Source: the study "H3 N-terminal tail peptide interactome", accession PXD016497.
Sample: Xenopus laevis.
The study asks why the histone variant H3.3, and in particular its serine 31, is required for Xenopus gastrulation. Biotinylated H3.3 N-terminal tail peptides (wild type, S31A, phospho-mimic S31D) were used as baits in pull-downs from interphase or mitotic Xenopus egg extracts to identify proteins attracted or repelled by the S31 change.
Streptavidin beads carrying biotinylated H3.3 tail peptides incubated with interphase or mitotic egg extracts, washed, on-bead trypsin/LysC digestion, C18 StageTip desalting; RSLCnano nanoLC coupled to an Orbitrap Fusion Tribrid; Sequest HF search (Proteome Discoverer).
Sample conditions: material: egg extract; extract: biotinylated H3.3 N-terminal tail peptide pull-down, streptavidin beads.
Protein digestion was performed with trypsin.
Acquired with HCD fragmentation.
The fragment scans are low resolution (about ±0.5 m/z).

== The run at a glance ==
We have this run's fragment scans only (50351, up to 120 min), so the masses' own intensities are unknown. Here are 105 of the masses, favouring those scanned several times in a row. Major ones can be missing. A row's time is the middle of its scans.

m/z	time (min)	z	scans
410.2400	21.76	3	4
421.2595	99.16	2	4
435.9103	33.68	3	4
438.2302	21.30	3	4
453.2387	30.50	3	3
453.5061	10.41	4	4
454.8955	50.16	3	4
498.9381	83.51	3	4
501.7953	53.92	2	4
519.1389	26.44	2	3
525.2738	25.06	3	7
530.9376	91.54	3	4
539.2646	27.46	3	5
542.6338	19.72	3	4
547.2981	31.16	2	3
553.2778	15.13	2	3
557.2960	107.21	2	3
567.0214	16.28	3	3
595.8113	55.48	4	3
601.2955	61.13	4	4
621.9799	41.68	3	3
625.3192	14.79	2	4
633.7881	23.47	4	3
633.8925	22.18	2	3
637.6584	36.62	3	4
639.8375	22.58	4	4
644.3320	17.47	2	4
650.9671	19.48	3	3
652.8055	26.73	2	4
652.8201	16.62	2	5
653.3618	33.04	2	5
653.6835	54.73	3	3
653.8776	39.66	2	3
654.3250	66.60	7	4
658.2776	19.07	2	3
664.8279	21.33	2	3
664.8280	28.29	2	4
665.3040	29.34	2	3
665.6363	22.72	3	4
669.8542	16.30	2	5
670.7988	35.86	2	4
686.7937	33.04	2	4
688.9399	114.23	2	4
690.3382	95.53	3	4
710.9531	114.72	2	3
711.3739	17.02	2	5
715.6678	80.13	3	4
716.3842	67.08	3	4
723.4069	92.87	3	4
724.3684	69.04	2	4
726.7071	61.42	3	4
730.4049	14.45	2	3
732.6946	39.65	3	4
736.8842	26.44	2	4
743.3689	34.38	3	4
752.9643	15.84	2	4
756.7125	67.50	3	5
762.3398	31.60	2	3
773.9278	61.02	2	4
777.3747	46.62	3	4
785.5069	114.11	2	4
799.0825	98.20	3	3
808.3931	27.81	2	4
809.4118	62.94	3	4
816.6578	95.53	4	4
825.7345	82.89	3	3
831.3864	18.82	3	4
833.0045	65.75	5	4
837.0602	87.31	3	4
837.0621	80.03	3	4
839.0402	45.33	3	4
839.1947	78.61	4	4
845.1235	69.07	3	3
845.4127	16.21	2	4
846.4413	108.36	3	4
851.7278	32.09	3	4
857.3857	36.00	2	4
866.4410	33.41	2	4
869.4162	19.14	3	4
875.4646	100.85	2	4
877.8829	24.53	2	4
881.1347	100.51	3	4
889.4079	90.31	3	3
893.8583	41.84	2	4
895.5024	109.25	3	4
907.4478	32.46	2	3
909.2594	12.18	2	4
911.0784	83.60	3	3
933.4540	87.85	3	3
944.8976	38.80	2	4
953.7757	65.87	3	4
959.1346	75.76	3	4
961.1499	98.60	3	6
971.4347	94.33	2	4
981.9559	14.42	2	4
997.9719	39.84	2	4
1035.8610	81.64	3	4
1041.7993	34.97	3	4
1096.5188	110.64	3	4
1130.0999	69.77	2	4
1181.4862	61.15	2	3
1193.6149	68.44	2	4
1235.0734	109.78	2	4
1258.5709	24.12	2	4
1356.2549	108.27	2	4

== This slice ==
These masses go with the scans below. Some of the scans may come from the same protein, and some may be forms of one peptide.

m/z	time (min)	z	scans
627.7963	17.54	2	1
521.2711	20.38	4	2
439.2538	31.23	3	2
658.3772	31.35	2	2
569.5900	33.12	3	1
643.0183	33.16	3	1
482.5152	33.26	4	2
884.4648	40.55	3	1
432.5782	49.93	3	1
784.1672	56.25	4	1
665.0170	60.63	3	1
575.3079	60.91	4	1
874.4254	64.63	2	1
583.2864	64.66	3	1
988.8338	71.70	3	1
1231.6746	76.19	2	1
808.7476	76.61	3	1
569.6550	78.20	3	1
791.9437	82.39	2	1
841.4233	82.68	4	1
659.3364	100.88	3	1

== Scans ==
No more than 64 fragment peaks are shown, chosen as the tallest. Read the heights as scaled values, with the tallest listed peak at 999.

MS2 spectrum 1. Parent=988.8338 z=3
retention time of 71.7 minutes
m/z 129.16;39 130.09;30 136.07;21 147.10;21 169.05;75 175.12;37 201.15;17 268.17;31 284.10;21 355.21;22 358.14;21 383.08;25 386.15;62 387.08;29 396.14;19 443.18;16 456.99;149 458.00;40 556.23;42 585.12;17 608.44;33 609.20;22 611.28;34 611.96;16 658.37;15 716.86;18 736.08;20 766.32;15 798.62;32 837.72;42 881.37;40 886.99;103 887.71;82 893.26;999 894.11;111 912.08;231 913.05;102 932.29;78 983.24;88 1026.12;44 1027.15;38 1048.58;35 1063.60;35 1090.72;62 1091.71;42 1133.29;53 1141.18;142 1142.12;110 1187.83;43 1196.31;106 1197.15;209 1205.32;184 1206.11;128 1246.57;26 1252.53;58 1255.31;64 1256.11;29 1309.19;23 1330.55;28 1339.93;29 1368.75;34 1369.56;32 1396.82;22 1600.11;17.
Candidates:
* [Acetyl]-MDPAVQTELDGESLSQPGRLPERLQR: probable
From: Tubulin-specific chaperone C (tbcc.L, A0A1L8G690)
Identified fragments: 893.26 is y24^3+; 912.08 is y16^2+ or b17-H2O^2+; 1197.15 is b22^2+; 1205.32 is y21^2+; 456.99 is b4; 1141.18 is y20^2+; 886.99 is y24-H2O^3+; 1090.72 is y19^2+; 386.15 is b3; 1026.12 is y18^2+; 556.23 is b5; 458.00 is b4 13C; 175.12 is y1; 611.28 is y10^2+; 608.44 is y16^3+; 358.14 is a3

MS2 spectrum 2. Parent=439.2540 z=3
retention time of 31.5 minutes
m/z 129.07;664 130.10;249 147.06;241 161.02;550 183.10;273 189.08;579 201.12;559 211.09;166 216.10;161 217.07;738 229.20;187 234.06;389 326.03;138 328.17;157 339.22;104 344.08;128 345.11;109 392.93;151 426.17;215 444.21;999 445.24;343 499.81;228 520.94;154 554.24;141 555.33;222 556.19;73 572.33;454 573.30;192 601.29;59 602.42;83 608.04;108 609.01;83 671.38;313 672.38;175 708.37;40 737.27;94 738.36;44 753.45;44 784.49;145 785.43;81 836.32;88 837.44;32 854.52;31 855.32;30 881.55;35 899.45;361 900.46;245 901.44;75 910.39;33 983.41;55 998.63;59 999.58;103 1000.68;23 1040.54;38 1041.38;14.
Candidates:
* TSEVDLVKPLSK: confident
From: Programmed cell death 6-interacting protein (pdcd6ip, Q9W6C5)
Identified fragments: 444.21 is y4; 217.07 is y2-NH3; 129.07 is y1-H2O; 189.08 is b2; 161.02 is a2; 572.33 is y5; 234.06 is y2; 899.45 is y8; 445.24 is y4 13C; 671.38 is y6; 900.46 is y8 13C; 147.06 is y1; 499.81 is y9^2+; 555.33 is y5-NH3 or y10-H2O^2+; 426.17 is y4-H2O; 573.30 is y5 13C; 672.38 is y6 13C; 216.10 is y2-H2O; 392.93 is y7^2+; 784.49 is y7; 554.24 is y5-H2O; 608.04 is y11^2+; 785.43 is y7 13C; 998.63 is y9; 881.55 is y8-H2O; 854.52 is b8-H2O

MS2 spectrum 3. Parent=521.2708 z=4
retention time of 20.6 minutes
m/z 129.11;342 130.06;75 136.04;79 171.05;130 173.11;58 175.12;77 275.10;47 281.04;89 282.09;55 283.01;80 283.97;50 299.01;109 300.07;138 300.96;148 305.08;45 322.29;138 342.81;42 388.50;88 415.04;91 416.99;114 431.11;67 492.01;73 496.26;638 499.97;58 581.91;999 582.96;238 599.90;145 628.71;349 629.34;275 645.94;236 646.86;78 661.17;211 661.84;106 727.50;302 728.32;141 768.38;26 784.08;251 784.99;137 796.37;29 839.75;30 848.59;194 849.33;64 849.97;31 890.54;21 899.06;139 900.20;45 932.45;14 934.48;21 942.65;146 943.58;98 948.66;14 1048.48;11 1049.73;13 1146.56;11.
Candidates:
* TPSTELYKPLRSEGSNFR: confident
From: Programmed cell death 6-interacting protein (pdcd6ip, Q9W6C5)
Identified fragments: 581.91 is y10^2+; 628.71 is y16^3+; 727.50 is y12^2+; 629.34 is b6; 784.08 is y13^2+; 645.94 is y11^2+; 661.17 is y17^3+; 848.59 is y14^2+; 942.65 is y16^2+; 599.90 is y15^3+; 899.06 is y15^2+; 322.29 is y2; 171.05 is a2; 388.50 is y10^3+; 136.04 is immonium Y; 175.12 is y1; 431.11 is y11^3+; 305.08 is y2-NH3; 796.37 is y7; 934.48 is y8-H2O

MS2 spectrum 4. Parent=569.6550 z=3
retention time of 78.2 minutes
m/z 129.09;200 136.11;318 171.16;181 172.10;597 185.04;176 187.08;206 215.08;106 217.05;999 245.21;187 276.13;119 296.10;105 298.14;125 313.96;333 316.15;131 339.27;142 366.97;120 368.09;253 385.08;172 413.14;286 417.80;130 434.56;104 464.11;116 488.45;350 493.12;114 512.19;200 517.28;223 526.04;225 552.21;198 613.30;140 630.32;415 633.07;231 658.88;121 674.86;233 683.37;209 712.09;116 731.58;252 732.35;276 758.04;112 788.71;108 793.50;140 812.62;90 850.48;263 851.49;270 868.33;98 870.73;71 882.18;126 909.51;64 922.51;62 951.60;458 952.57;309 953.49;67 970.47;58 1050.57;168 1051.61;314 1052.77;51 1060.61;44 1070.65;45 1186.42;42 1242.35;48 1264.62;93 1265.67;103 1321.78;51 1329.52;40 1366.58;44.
Candidates:
* MLPTDVVTGYLTLRK: confident
From: INO80 complex subunit C isoform X1 (ino80c.S, A0A8J1L1W8)
Identified fragments: 217.05 is a2; 951.60 is y8; 630.32 is y5; 488.45 is y13^3+; 313.96 is a3; 136.11 is immonium Y; 952.57 is y8 13C; 732.35 is y13^2+; 850.48 is y7; 633.07 is y11^2+; 526.04 is y9^2+ or y14^3+; 517.28 is y4; 683.37 is y12^2+; 129.09 is y1-H2O; 245.21 is b2; 1050.57 is y9; 793.50 is y6; 613.30 is y5-NH3; 788.71 is y14^2+; 1264.62 is y11

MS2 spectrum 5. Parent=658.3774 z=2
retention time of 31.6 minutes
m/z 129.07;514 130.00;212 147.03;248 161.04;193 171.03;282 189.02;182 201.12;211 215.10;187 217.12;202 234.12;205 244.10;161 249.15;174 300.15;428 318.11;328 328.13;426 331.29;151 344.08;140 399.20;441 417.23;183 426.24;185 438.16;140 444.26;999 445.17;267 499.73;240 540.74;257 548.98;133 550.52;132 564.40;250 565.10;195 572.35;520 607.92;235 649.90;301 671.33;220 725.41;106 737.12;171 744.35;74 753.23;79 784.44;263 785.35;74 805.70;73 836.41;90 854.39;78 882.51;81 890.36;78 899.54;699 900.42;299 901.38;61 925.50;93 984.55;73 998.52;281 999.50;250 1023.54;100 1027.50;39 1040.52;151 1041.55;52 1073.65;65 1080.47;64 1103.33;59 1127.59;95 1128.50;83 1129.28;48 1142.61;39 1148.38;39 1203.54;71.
Same neutral mass as scan 2, at another charge and at about the same time. Shared peaks include scan 2's y4, y5, y6, y7, y8, y9, y9^2+ and y11^2+.
Candidates:
* TSEVDLVKPLSK: confident
From: Programmed cell death 6-interacting protein (pdcd6ip, Q9W6C5)
Identified fragments: 444.26 is y4; 899.54 is y8; 572.35 is y5; 129.07 is y1-H2O; 399.20 is b4-H2O; 300.15 is b3-H2O; 318.11 is b3; 900.42 is y8 13C; 171.03 is b2-H2O; 998.52 is y9; 445.17 is y4 13C; 784.44 is y7; 564.40 is y10^2+; 147.03 is y1; 499.73 is y9^2+; 607.92 is y11^2+; 671.33 is y6; 234.12 is y2; 217.12 is y2-NH3; 161.04 is a2; 426.24 is y4-H2O; 417.23 is b4; 189.02 is b2; 1127.59 is y10; 1128.50 is y10 13C; 882.51 is y8-NH3; 854.39 is b8-H2O; 744.35 is b7; 785.35 is y7 13C

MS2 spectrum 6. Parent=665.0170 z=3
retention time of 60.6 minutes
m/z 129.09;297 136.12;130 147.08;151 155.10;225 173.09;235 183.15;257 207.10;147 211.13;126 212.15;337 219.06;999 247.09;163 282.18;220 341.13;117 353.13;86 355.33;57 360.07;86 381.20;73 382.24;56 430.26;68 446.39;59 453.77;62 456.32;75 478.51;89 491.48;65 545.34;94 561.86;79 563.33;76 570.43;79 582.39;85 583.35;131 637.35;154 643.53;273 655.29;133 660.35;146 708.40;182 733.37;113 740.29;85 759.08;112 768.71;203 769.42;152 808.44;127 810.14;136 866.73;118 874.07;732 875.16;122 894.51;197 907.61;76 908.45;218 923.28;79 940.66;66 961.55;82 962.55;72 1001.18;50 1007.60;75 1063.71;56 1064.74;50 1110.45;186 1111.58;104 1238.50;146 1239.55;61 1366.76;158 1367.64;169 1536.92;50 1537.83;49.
Candidates:
* M[Oxidation]VPLAVQQCLSVYNQRK: confident
From: Programmed cell death 6-interacting protein (pdcd6ip, Q9W6C5)
Identified fragments: 219.06 is a2; 874.07 is y15^2+; 129.09 is y1-H2O; 643.53 is b12^2+; 768.71 is y13^2+; 894.51 is y7; 1110.45 is y9; 708.40 is y5; 1367.64 is y11 13C; 247.09 is b2; 1366.76 is y11; 147.08 is y1; 1238.50 is y10; 583.35 is y15^3+; 136.12 is immonium Y; 733.37 is y12^2+; 1111.58 is y9 13C; 545.34 is y4; 456.32 is y11^3+; 1007.60 is y8; 1239.55 is y10 13C; 1536.92 is y13; 1537.83 is y13 13C

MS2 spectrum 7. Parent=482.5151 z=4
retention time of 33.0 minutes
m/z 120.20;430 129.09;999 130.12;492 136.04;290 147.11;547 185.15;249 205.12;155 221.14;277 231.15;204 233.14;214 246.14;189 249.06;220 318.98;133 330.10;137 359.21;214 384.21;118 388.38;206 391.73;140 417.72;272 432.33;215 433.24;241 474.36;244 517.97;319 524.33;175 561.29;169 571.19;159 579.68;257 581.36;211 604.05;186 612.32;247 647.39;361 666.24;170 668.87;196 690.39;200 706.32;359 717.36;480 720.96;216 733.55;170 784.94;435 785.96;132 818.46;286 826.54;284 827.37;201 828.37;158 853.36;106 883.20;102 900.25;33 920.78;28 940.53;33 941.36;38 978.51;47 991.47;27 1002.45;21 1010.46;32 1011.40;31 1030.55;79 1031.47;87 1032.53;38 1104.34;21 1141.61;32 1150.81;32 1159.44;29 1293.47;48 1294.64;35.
Candidates:
* KFGEEIGRLQHASDLVK: confident
From: Programmed cell death 6-interacting protein (pdcd6ip, Q9W6C5)
Identified fragments: 129.09 is y1-H2O; 147.11 is y1; 784.94 is b14^2+; 120.20 is immonium F; 826.54 is y15^2+; 579.68 is b10^2+; 612.32 is y11^2+; 474.36 is y4; 359.21 is y3; 668.87 is y12^2+; 246.14 is y2; 733.55 is y13^2+; 561.29 is y5; 1030.55 is b9; 900.25 is y16^2+; 1010.46 is y9; 1141.61 is b10-NH3

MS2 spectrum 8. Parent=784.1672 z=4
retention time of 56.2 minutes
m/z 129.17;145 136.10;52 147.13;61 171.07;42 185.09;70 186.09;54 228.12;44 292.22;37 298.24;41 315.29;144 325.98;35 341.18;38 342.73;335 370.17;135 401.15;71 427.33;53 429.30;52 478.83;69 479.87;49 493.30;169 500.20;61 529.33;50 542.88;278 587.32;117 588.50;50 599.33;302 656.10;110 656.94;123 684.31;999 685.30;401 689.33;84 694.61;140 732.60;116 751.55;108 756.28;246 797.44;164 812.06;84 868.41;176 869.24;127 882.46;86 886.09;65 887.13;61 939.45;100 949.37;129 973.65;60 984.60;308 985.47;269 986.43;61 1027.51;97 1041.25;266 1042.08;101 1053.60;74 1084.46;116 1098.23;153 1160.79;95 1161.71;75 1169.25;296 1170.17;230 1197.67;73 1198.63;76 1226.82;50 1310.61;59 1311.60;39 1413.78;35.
Candidates:
* YQSHREAIVILCKPEAELNAAIPSANPAK: confident
From: Programmed cell death 6-interacting protein (pdcd6ip, Q9W6C5)
Identified fragments: 684.31 is y7; 685.30 is y7 13C; 342.73 is y7^2+; 984.60 is b17^2+; 599.33 is b10^2+; 1169.25 is b21^2+; 542.88 is b9^2+; 1041.25 is b18^2+; 756.28 is b20^3+; 868.41 is y9; 493.30 is b8^2+; 797.44 is y8; 1098.23 is b19^2+; 129.17 is y1-H2O; 315.29 is y3; 694.61 is b18^3+; 869.24 is y9 13C; 656.94 is b17^3+; 587.32 is y6; 1084.46 is b9; 732.60 is b19^3+; 656.10 is b11^2+; 939.45 is y10; 1053.60 is y11; 1197.67 is b10; 401.15 is b6^2+; 500.20 is y5; 147.13 is y1; 1310.61 is b11; 429.30 is y4; 588.50 is y6 13C; 298.24 is y3-NH3; 1311.60 is b11 13C; 292.22 is b2; 1413.78 is b12

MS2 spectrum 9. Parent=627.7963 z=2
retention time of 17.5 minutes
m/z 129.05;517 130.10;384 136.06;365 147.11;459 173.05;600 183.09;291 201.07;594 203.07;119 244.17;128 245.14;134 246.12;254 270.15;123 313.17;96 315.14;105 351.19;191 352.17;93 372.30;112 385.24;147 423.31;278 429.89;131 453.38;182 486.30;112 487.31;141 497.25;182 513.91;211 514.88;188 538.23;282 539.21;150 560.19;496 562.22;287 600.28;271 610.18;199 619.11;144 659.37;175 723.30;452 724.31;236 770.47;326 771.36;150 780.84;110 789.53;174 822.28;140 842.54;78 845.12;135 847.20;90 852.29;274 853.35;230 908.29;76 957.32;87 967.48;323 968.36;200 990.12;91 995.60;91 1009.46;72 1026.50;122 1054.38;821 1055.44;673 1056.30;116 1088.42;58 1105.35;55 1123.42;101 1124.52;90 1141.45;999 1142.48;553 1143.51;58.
Candidates:
* ISSDEGQDYLK: confident
From: a variant or close relative of RNA-splicing ligase RtcB homolog (rtcb.S, A0A1L8GQR4)
Identified fragments: 1141.45 is y10; 1054.38 is y9; 1055.44 is y9 13C; 173.05 is a2; 201.07 is b2; 1142.48 is y10 13C; 129.05 is y1-H2O; 147.11 is y1; 723.30 is y6; 136.06 is immonium Y; 967.48 is y8; 183.09 is b2-H2O; 538.23 is y4; 423.31 is y3; 852.29 is y7; 724.31 is y6 13C; 968.36 is y8 13C; 270.15 is b3-H2O; 1123.42 is y10-H2O; 1124.52 is y10-H2O 13C

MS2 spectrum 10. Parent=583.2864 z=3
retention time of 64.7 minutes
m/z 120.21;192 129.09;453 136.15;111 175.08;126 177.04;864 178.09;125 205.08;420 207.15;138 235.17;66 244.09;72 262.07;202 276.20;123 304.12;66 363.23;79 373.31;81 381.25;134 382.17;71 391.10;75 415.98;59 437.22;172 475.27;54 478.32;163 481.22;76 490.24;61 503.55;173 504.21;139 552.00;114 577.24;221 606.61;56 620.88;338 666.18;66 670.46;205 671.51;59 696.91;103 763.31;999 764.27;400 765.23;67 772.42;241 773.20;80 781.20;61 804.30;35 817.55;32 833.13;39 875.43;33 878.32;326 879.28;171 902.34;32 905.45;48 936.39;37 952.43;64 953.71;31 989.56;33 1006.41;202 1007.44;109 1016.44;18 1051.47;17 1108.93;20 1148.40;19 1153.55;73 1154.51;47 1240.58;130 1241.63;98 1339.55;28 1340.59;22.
Candidates:
* GFGFVSFKDPNDYVR: confident
From: RNA-binding protein 42 (rbm42.L, A1L2K5)
Identified fragments: 763.31 is y6; 177.04 is a2; 205.08 is b2; 764.27 is y6 13C; 620.88 is y10^2+; 878.32 is y7; 772.42 is y13^2+; 670.46 is y11^2+; 262.07 is b3; 1006.41 is y8; 120.21 is immonium F; 503.55 is y8^2+; 437.22 is y3; 879.28 is y7 13C; 1240.58 is y10; 175.08 is y1; 136.15 is immonium Y; 1007.44 is y8 13C; 1241.63 is y10 13C; 391.10 is b4-H2O; 1153.55 is y9; 244.09 is b3-H2O; 666.18 is y5; 490.24 is b5-H2O; 1154.51 is y9 13C; 1339.55 is y11; 1340.59 is y11 13C

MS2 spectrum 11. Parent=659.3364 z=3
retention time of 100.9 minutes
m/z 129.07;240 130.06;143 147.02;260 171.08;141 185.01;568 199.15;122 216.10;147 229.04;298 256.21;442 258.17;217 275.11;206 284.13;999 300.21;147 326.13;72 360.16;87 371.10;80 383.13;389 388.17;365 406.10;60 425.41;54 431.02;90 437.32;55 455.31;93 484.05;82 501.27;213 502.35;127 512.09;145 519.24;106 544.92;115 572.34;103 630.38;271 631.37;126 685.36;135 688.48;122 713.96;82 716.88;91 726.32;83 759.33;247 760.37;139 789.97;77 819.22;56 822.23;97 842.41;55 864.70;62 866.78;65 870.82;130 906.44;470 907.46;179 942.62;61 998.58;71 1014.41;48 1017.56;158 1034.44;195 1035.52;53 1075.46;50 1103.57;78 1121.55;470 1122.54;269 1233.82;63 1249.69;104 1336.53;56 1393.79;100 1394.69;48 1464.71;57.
Candidates:
* [Acetyl]-AAVVEAGSQSQFEELLQK: confident
From: Glutaredoxin-3 (XELAEV_18034570mg, A0A974CER5)
Identified fragments: 284.13 is b3; 185.01 is b2; 906.44 is y7; 1121.55 is y9; 256.21 is a3; 383.13 is b4; 388.17 is y3; 630.38 is y5; 1122.54 is y9 13C; 147.02 is y1; 759.33 is y6; 129.07 is y1-H2O; 258.17 is y2-NH3; 501.27 is y4; 275.11 is y2; 1034.44 is y8; 907.46 is y7 13C; 512.09 is b5; 760.37 is y6 13C; 631.37 is y5 13C; 688.48 is y12-H2O^2+; 1249.69 is y10; 371.10 is y3-NH3 or y6-H2O^2+; 1103.57 is y9-H2O; 1464.71 is y13; 1336.53 is y11; 842.41 is b16-H2O^2+; 1035.52 is y8 13C

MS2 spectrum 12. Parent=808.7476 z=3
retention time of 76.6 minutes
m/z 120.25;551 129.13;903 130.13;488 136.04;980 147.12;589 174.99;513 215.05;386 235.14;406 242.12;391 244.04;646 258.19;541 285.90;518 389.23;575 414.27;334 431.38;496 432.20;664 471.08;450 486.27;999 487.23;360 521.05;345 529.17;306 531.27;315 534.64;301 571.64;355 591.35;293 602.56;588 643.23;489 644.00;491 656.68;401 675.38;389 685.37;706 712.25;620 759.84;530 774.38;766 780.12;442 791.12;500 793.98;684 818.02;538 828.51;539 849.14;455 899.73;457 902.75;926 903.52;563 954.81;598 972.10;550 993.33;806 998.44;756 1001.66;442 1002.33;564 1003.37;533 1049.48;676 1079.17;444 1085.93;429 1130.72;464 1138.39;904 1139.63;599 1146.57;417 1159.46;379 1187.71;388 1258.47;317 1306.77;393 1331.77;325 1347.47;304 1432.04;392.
Candidates:
* KGFVPNMQVEGVFYVNEPLEK: confident
From: RNA-splicing ligase RtcB homolog (rtcb.S, A0A1L8GQR4)
Identified fragments: 486.27 is y4; 136.04 is immonium Y; 129.13 is y1-H2O; 774.38 is b7; 432.20 is b4; 712.25 is y12^2+; 147.12 is y1; 389.23 is y3; 120.25 is immonium F; 828.51 is y7; 644.00 is b12^2+; 487.23 is y4 13C; 414.27 is b4-H2O

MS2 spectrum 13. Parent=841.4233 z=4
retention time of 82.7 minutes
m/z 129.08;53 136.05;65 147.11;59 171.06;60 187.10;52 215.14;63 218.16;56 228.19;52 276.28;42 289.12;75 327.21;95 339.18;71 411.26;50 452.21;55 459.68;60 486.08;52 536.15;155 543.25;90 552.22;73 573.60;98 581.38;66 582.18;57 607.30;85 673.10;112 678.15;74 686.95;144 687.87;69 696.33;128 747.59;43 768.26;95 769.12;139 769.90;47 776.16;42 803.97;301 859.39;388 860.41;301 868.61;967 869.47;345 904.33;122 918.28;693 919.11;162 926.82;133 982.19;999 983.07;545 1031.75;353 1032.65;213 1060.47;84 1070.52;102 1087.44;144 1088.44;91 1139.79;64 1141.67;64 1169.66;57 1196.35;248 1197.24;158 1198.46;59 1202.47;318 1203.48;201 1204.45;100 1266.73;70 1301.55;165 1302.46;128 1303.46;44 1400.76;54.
Candidates:
* RGLPQLGTLGAGNHYAEVQVVDDIYDEYAAK: confident
From: RNA-splicing ligase RtcB homolog (rtcb.S, A0A1L8GQR4)
Identified fragments: 982.19 is b19^2+; 868.61 is b17^2+; 918.28 is b18^2+; 859.39 is y7; 1031.75 is b20^2+; 1202.47 is y10; 803.97 is b16^2+; 1196.35 is b23^2+; 1203.48 is y10 13C; 1301.55 is y11; 686.95 is b14^2+; 1087.44 is y9; 696.33 is y6; 1302.46 is y11 13C; 1070.52 is y9-NH3; 327.21 is b3; 768.26 is b15^2+; 1088.44 is y9 13C; 289.12 is y3; 552.22 is b5; 581.38 is y5; 136.05 is immonium Y; 147.11 is y1; 218.16 is y2; 452.21 is y4; 1400.76 is y12

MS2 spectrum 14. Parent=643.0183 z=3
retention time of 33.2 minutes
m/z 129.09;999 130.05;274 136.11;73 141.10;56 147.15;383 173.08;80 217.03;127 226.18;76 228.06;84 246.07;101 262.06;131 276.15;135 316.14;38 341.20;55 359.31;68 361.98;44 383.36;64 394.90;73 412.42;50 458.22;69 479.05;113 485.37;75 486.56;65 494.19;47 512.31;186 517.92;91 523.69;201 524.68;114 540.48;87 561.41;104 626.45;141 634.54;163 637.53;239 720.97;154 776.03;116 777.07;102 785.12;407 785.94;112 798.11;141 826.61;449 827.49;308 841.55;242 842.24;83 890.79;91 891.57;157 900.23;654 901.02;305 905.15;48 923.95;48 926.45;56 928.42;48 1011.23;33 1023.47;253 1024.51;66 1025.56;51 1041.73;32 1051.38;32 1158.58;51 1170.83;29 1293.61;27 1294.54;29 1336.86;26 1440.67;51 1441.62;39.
The same neutral mass as scan 7, in a different charge state and at about the same time. Recurring here: scan 7's b14^2+, y1, y2, y3, y5, y15^2+ and y16^2+.
Candidates:
* KFGEEIGRLQHASDLVK: confident
From: Programmed cell death 6-interacting protein (pdcd6ip, Q9W6C5)
Identified fragments: 129.09 is y1-H2O; 900.23 is y16^2+; 826.61 is y15^2+; 785.12 is b14^2+; 147.15 is y1; 841.55 is b15^2+; 523.69 is b14^3+; 798.11 is y14^2+; 276.15 is b2; 776.03 is b14-H2O^2+; 561.41 is y5; 246.07 is y2; 890.79 is b16^2+ or y16-H2O^2+; 228.06 is y2-H2O; 359.31 is y3; 341.20 is y3-H2O; 1158.58 is b10; 316.14 is b3-NH3; 1336.86 is y12

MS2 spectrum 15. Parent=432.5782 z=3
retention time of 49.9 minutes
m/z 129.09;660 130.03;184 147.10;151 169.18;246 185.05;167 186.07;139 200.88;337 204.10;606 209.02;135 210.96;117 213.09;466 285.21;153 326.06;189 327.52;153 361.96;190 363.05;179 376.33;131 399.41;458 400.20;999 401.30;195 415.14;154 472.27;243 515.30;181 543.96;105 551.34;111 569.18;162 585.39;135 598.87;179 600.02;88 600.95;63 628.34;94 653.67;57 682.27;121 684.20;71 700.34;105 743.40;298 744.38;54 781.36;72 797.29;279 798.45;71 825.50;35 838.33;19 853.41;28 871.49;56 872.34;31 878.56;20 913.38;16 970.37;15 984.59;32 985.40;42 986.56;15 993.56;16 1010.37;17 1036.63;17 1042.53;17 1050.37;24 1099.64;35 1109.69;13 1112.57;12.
Candidates:
* VPDLKDLDPVGK: confident
From: Programmed cell death 6-interacting protein (pdcd6ip, Q9W6C5)
Identified fragments: 400.20 is y4; 129.09 is y1-H2O; 204.10 is y2; 213.09 is b4^2+; 200.88 is y4^2+; 743.40 is y7; 169.18 is a2; 401.30 is y4 13C; 515.30 is y5; 598.87 is y11^2+; 285.21 is y3-H2O; 147.10 is y1; 628.34 is y6; 781.36 is b7; 871.49 is y8; 744.38 is y7 13C; 1099.64 is y10; 984.59 is y9; 872.34 is y8 13C; 853.41 is y8-H2O; 993.56 is b9

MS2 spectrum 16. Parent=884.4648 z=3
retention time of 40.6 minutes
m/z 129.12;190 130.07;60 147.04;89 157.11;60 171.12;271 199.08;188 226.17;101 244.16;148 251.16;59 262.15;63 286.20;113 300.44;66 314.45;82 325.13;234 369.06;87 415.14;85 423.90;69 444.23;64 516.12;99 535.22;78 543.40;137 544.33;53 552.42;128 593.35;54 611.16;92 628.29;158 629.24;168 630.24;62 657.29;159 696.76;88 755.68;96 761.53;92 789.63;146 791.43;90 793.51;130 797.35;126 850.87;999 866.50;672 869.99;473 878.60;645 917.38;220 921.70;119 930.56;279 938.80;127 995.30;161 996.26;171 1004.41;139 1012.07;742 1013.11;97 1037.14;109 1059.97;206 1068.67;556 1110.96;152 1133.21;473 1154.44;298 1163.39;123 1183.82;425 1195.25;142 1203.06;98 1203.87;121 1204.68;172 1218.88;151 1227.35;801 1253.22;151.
Relative to scan 3, this peptide measures about 569.32 Da heavier. The peaks in common include that scan's b6. Shifted by that mass, divided by the ion's charge: scan 3's y10^2+ to 866.50 (y15^2+ here), y11^2+ to 930.56 (y16^2+ here), y12^2+ to 1012.07 (y17^2+ here), y13^2+ to 1068.67 (y18^2+ here), y14^2+ to 1133.21 (y19^2+ here).
Candidates:
* TPSTELYKPLRSEGSNFRNVLDK: probable
From: Programmed cell death 6-interacting protein (pdcd6ip, Q9W6C5)
Identified fragments: 850.87 is y22^3+; 1227.35 is y21^2+; 1012.07 is y17^2+; 866.50 is y15^2+; 878.60 is precursor-H2O^3+; 1068.67 is y18^2+; 1133.21 is y19^2+; 1183.82 is y20^2+; 930.56 is y16^2+; 171.12 is a2; 129.12 is y1-H2O; 199.08 is b2; 629.24 is b6; 1253.22 is b22^2+; 244.16 is y2-H2O; 789.63 is y20^3+; 921.70 is y16-H2O^2+; 286.20 is b3; 516.12 is b5; 761.53 is y13^2+; 147.04 is y1; 262.15 is y2; 630.24 is b6 13C

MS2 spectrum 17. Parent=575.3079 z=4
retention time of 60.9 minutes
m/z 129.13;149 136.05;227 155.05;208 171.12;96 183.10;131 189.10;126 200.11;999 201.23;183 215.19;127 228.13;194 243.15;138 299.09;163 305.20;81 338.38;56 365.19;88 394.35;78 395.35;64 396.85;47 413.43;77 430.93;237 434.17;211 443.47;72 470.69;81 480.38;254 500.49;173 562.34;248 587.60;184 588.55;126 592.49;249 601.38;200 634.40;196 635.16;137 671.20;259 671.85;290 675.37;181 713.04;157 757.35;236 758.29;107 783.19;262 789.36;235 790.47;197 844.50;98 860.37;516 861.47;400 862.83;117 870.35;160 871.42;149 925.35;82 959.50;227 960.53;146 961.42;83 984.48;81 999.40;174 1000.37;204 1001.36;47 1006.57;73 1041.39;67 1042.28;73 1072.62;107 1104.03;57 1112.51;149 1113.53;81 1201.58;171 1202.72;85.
Candidates:
* NLAVGHDNYIELVANLKEGTK: confident
From: Programmed cell death 6-interacting protein (pdcd6ip, Q9W6C5)
Identified fragments: 200.11 is a2; 860.37 is y8; 480.38 is y9^2+; 562.34 is y5; 430.93 is y8^2+; 789.36 is y7; 959.50 is y9; 136.05 is immonium Y; 434.17 is y4; 1000.37 is y18^2+; 601.38 is y11^2+; 228.13 is b2; 675.37 is y6; 1201.58 is y11; 299.09 is b3; 960.53 is y9 13C; 1072.62 is y10; 1202.72 is y11 13C; 305.20 is y3; 984.48 is b9; 338.38 is y6^2+

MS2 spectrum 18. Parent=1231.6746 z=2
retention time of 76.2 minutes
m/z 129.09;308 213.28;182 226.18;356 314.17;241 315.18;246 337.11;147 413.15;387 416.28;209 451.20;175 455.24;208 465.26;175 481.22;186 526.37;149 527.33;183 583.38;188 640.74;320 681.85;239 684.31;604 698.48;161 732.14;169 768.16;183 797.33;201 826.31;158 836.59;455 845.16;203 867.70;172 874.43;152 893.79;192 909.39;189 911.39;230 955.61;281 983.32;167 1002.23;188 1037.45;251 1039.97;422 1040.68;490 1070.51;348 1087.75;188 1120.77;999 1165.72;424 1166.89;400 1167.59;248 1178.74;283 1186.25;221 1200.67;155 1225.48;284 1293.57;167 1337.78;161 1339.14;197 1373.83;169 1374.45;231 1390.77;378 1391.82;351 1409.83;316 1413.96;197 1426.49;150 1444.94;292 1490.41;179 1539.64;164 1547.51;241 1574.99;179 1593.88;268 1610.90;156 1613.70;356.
Against scan 8, this peptide measures about 671.31 Da lighter. Shared peaks include that scan's y3 and y7. Moved by the same mass: scan 8's b9 to 413.15 (b4 here), b10 to 526.37 (b5 here).
Candidates:
* EAIVILCKPEAELNAAIPSANPAK: probable
From: Programmed cell death 6-interacting protein (pdcd6ip, Q9W6C5)
Identified fragments: 684.31 is y7; 413.15 is b4; 1409.83 is b13; 129.09 is y1-H2O; 1167.59 is b11; 315.18 is y3; 314.17 is b3; 797.33 is y8 or y16^2+; 526.37 is b5

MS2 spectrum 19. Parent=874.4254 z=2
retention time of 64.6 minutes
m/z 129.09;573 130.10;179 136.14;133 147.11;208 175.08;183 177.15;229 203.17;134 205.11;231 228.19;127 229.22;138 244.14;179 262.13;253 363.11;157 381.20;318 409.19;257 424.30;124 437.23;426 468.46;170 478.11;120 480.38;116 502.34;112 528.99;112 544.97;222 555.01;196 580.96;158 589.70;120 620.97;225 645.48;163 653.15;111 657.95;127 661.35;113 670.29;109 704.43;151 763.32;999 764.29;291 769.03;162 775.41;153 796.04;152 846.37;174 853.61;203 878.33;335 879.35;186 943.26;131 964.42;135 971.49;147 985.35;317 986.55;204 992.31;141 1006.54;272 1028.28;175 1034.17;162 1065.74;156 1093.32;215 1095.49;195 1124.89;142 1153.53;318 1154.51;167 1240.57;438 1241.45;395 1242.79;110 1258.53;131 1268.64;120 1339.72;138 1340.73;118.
Same neutral mass as scan 10, in a different charge state and at about the same time. Recurring here: scan 10's y6, y7, y8, y9, y10, y10^2+, y11 and y11^2+.
Candidates:
* GFGFVSFKDPNDYVR: confident
From: RNA-binding protein 42 (rbm42.L, A1L2K5)
Identified fragments: 763.32 is y6; 1240.57 is y10; 437.23 is y3; 1241.45 is y10 13C; 878.33 is y7; 381.20 is a4; 1153.53 is y9; 985.35 is b9; 764.29 is y6 13C; 1006.54 is y8; 409.19 is b4; 262.13 is b3; 205.11 is b2; 177.15 is a2; 620.97 is y10^2+; 879.35 is y7 13C; 175.08 is y1; 244.14 is b3-H2O; 1154.51 is y9 13C; 1339.72 is y11; 136.14 is immonium Y; 1340.73 is y11 13C; 670.29 is y11^2+

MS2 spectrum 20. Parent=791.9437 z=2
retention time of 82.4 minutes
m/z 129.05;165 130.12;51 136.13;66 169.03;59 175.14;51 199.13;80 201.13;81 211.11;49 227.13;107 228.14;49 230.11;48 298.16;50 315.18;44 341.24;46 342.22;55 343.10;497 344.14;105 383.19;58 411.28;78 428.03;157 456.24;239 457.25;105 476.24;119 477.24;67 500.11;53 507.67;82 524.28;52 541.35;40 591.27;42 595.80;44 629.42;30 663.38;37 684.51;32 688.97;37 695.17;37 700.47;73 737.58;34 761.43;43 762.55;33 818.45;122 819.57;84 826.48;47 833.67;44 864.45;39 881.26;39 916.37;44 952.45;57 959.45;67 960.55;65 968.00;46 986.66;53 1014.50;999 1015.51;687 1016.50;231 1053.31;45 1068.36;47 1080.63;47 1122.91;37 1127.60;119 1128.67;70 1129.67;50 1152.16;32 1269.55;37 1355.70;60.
Candidates:
* INDLLPVGAVDSLTR: confident
From: Leukocyte elastase inhibitor (serpinb6.L, Q7SYX2)
Identified fragments: 1014.50 is y10; 1015.51 is y10 13C; 343.10 is b3; 456.24 is b4; 818.45 is y8; 1127.60 is y11; 476.24 is y4; 507.67 is y10^2+; 1128.67 is y11 13C; 1355.70 is y13; 175.14 is y1; 211.11 is b2-NH3; 315.18 is a3; 761.43 is y7; 591.27 is y5; 541.35 is a5

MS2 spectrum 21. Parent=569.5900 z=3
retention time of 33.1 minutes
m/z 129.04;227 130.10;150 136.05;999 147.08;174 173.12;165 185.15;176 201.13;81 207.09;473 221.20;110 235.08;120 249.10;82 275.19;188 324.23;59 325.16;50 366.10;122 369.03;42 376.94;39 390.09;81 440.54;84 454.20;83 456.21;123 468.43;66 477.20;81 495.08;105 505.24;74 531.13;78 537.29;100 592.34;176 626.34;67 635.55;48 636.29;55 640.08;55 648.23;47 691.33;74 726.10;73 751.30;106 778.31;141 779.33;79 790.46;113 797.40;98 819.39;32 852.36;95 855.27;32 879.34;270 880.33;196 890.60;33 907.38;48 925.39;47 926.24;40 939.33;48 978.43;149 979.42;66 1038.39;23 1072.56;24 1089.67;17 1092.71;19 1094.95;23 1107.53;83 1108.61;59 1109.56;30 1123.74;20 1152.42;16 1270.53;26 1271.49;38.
Candidates:
* AYSDYEVTWSDDKK: confident
From: 14 kDa phosphohistidine phosphatase (LOC108714493, A0A1L8GNK8)
Identified fragments: 136.05 is immonium Y; 207.09 is a2; 879.34 is y7; 129.04 is y1-H2O; 880.33 is y7 13C; 275.19 is y2; 592.34 is y5; 147.08 is y1; 978.43 is y8; 778.31 is y6; 456.21 is b8-H2O^2+; 235.08 is b2; 440.54 is y7^2+; 1107.53 is y9; 390.09 is y3 or y6^2+; 779.33 is y6 13C; 505.24 is y4; 979.42 is y8 13C; 1108.61 is y9 13C; 636.29 is y10^2+; 1270.53 is y10

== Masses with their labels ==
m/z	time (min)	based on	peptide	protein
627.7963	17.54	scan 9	ISSDEGQDYLK	a variant or close relative of rtcb.S
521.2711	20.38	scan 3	TPSTELYKPLRSEGSNFR	pdcd6ip
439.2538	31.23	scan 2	TSEVDLVKPLSK	pdcd6ip
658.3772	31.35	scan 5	TSEVDLVKPLSK	pdcd6ip
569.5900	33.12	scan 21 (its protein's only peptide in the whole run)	AYSDYEVTWSDDKK	14 kDa phosphohistidine phosphatase (A0A1L8GNK8) (rests on one peptide)
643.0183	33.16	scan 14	KFGEEIGRLQHASDLVK	pdcd6ip
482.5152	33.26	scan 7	KFGEEIGRLQHASDLVK	pdcd6ip
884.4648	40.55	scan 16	TPSTELYKPLRSEGSNFRNVLDK	pdcd6ip
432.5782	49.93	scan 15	VPDLKDLDPVGK	pdcd6ip
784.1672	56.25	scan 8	YQSHREAIVILCKPEAELNAAIPSANPAK	pdcd6ip
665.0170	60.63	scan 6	M[Oxidation]VPLAVQQCLSVYNQRK	pdcd6ip
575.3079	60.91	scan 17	NLAVGHDNYIELVANLKEGTK	pdcd6ip
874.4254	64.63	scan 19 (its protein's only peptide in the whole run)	GFGFVSFKDPNDYVR	rbm42.L (rests on one peptide)
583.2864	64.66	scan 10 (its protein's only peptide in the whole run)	GFGFVSFKDPNDYVR	rbm42.L (rests on one peptide)
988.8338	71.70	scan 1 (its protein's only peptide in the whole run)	[Acetyl]-MDPAVQTELDGESLSQPGRLPERLQR	tbcc.L (rests on one peptide)
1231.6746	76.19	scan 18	EAIVILCKPEAELNAAIPSANPAK	pdcd6ip
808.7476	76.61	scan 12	KGFVPNMQVEGVFYVNEPLEK	rtcb.S
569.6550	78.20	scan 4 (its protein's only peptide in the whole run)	MLPTDVVTGYLTLRK	ino80c.S (rests on one peptide)
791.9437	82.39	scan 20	INDLLPVGAVDSLTR	serpinb6.L
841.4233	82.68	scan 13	RGLPQLGTLGAGNHYAEVQVVDDIYDEYAAK	rtcb.S
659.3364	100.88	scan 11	[Acetyl]-AAVVEAGSQSQFEELLQK	Glutaredoxin-3 (A0A974CER5)

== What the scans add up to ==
- Scans 2, 3, 5, 6, 7, 8, 14, 15, 16, 17 and 18: 9 peptides of Programmed cell death 6-interacting protein (pdcd6ip, Q9W6C5). These scans cover residues 12-23, 268-284, 322-333, 357-373, 478-500, 512-540 and 654-674 of its 867 residues.
- Scans 9, 12 and 13: 3 peptides of RNA-splicing ligase RtcB homolog (rtcb.S, A0A1L8GQR4) or of its close relatives.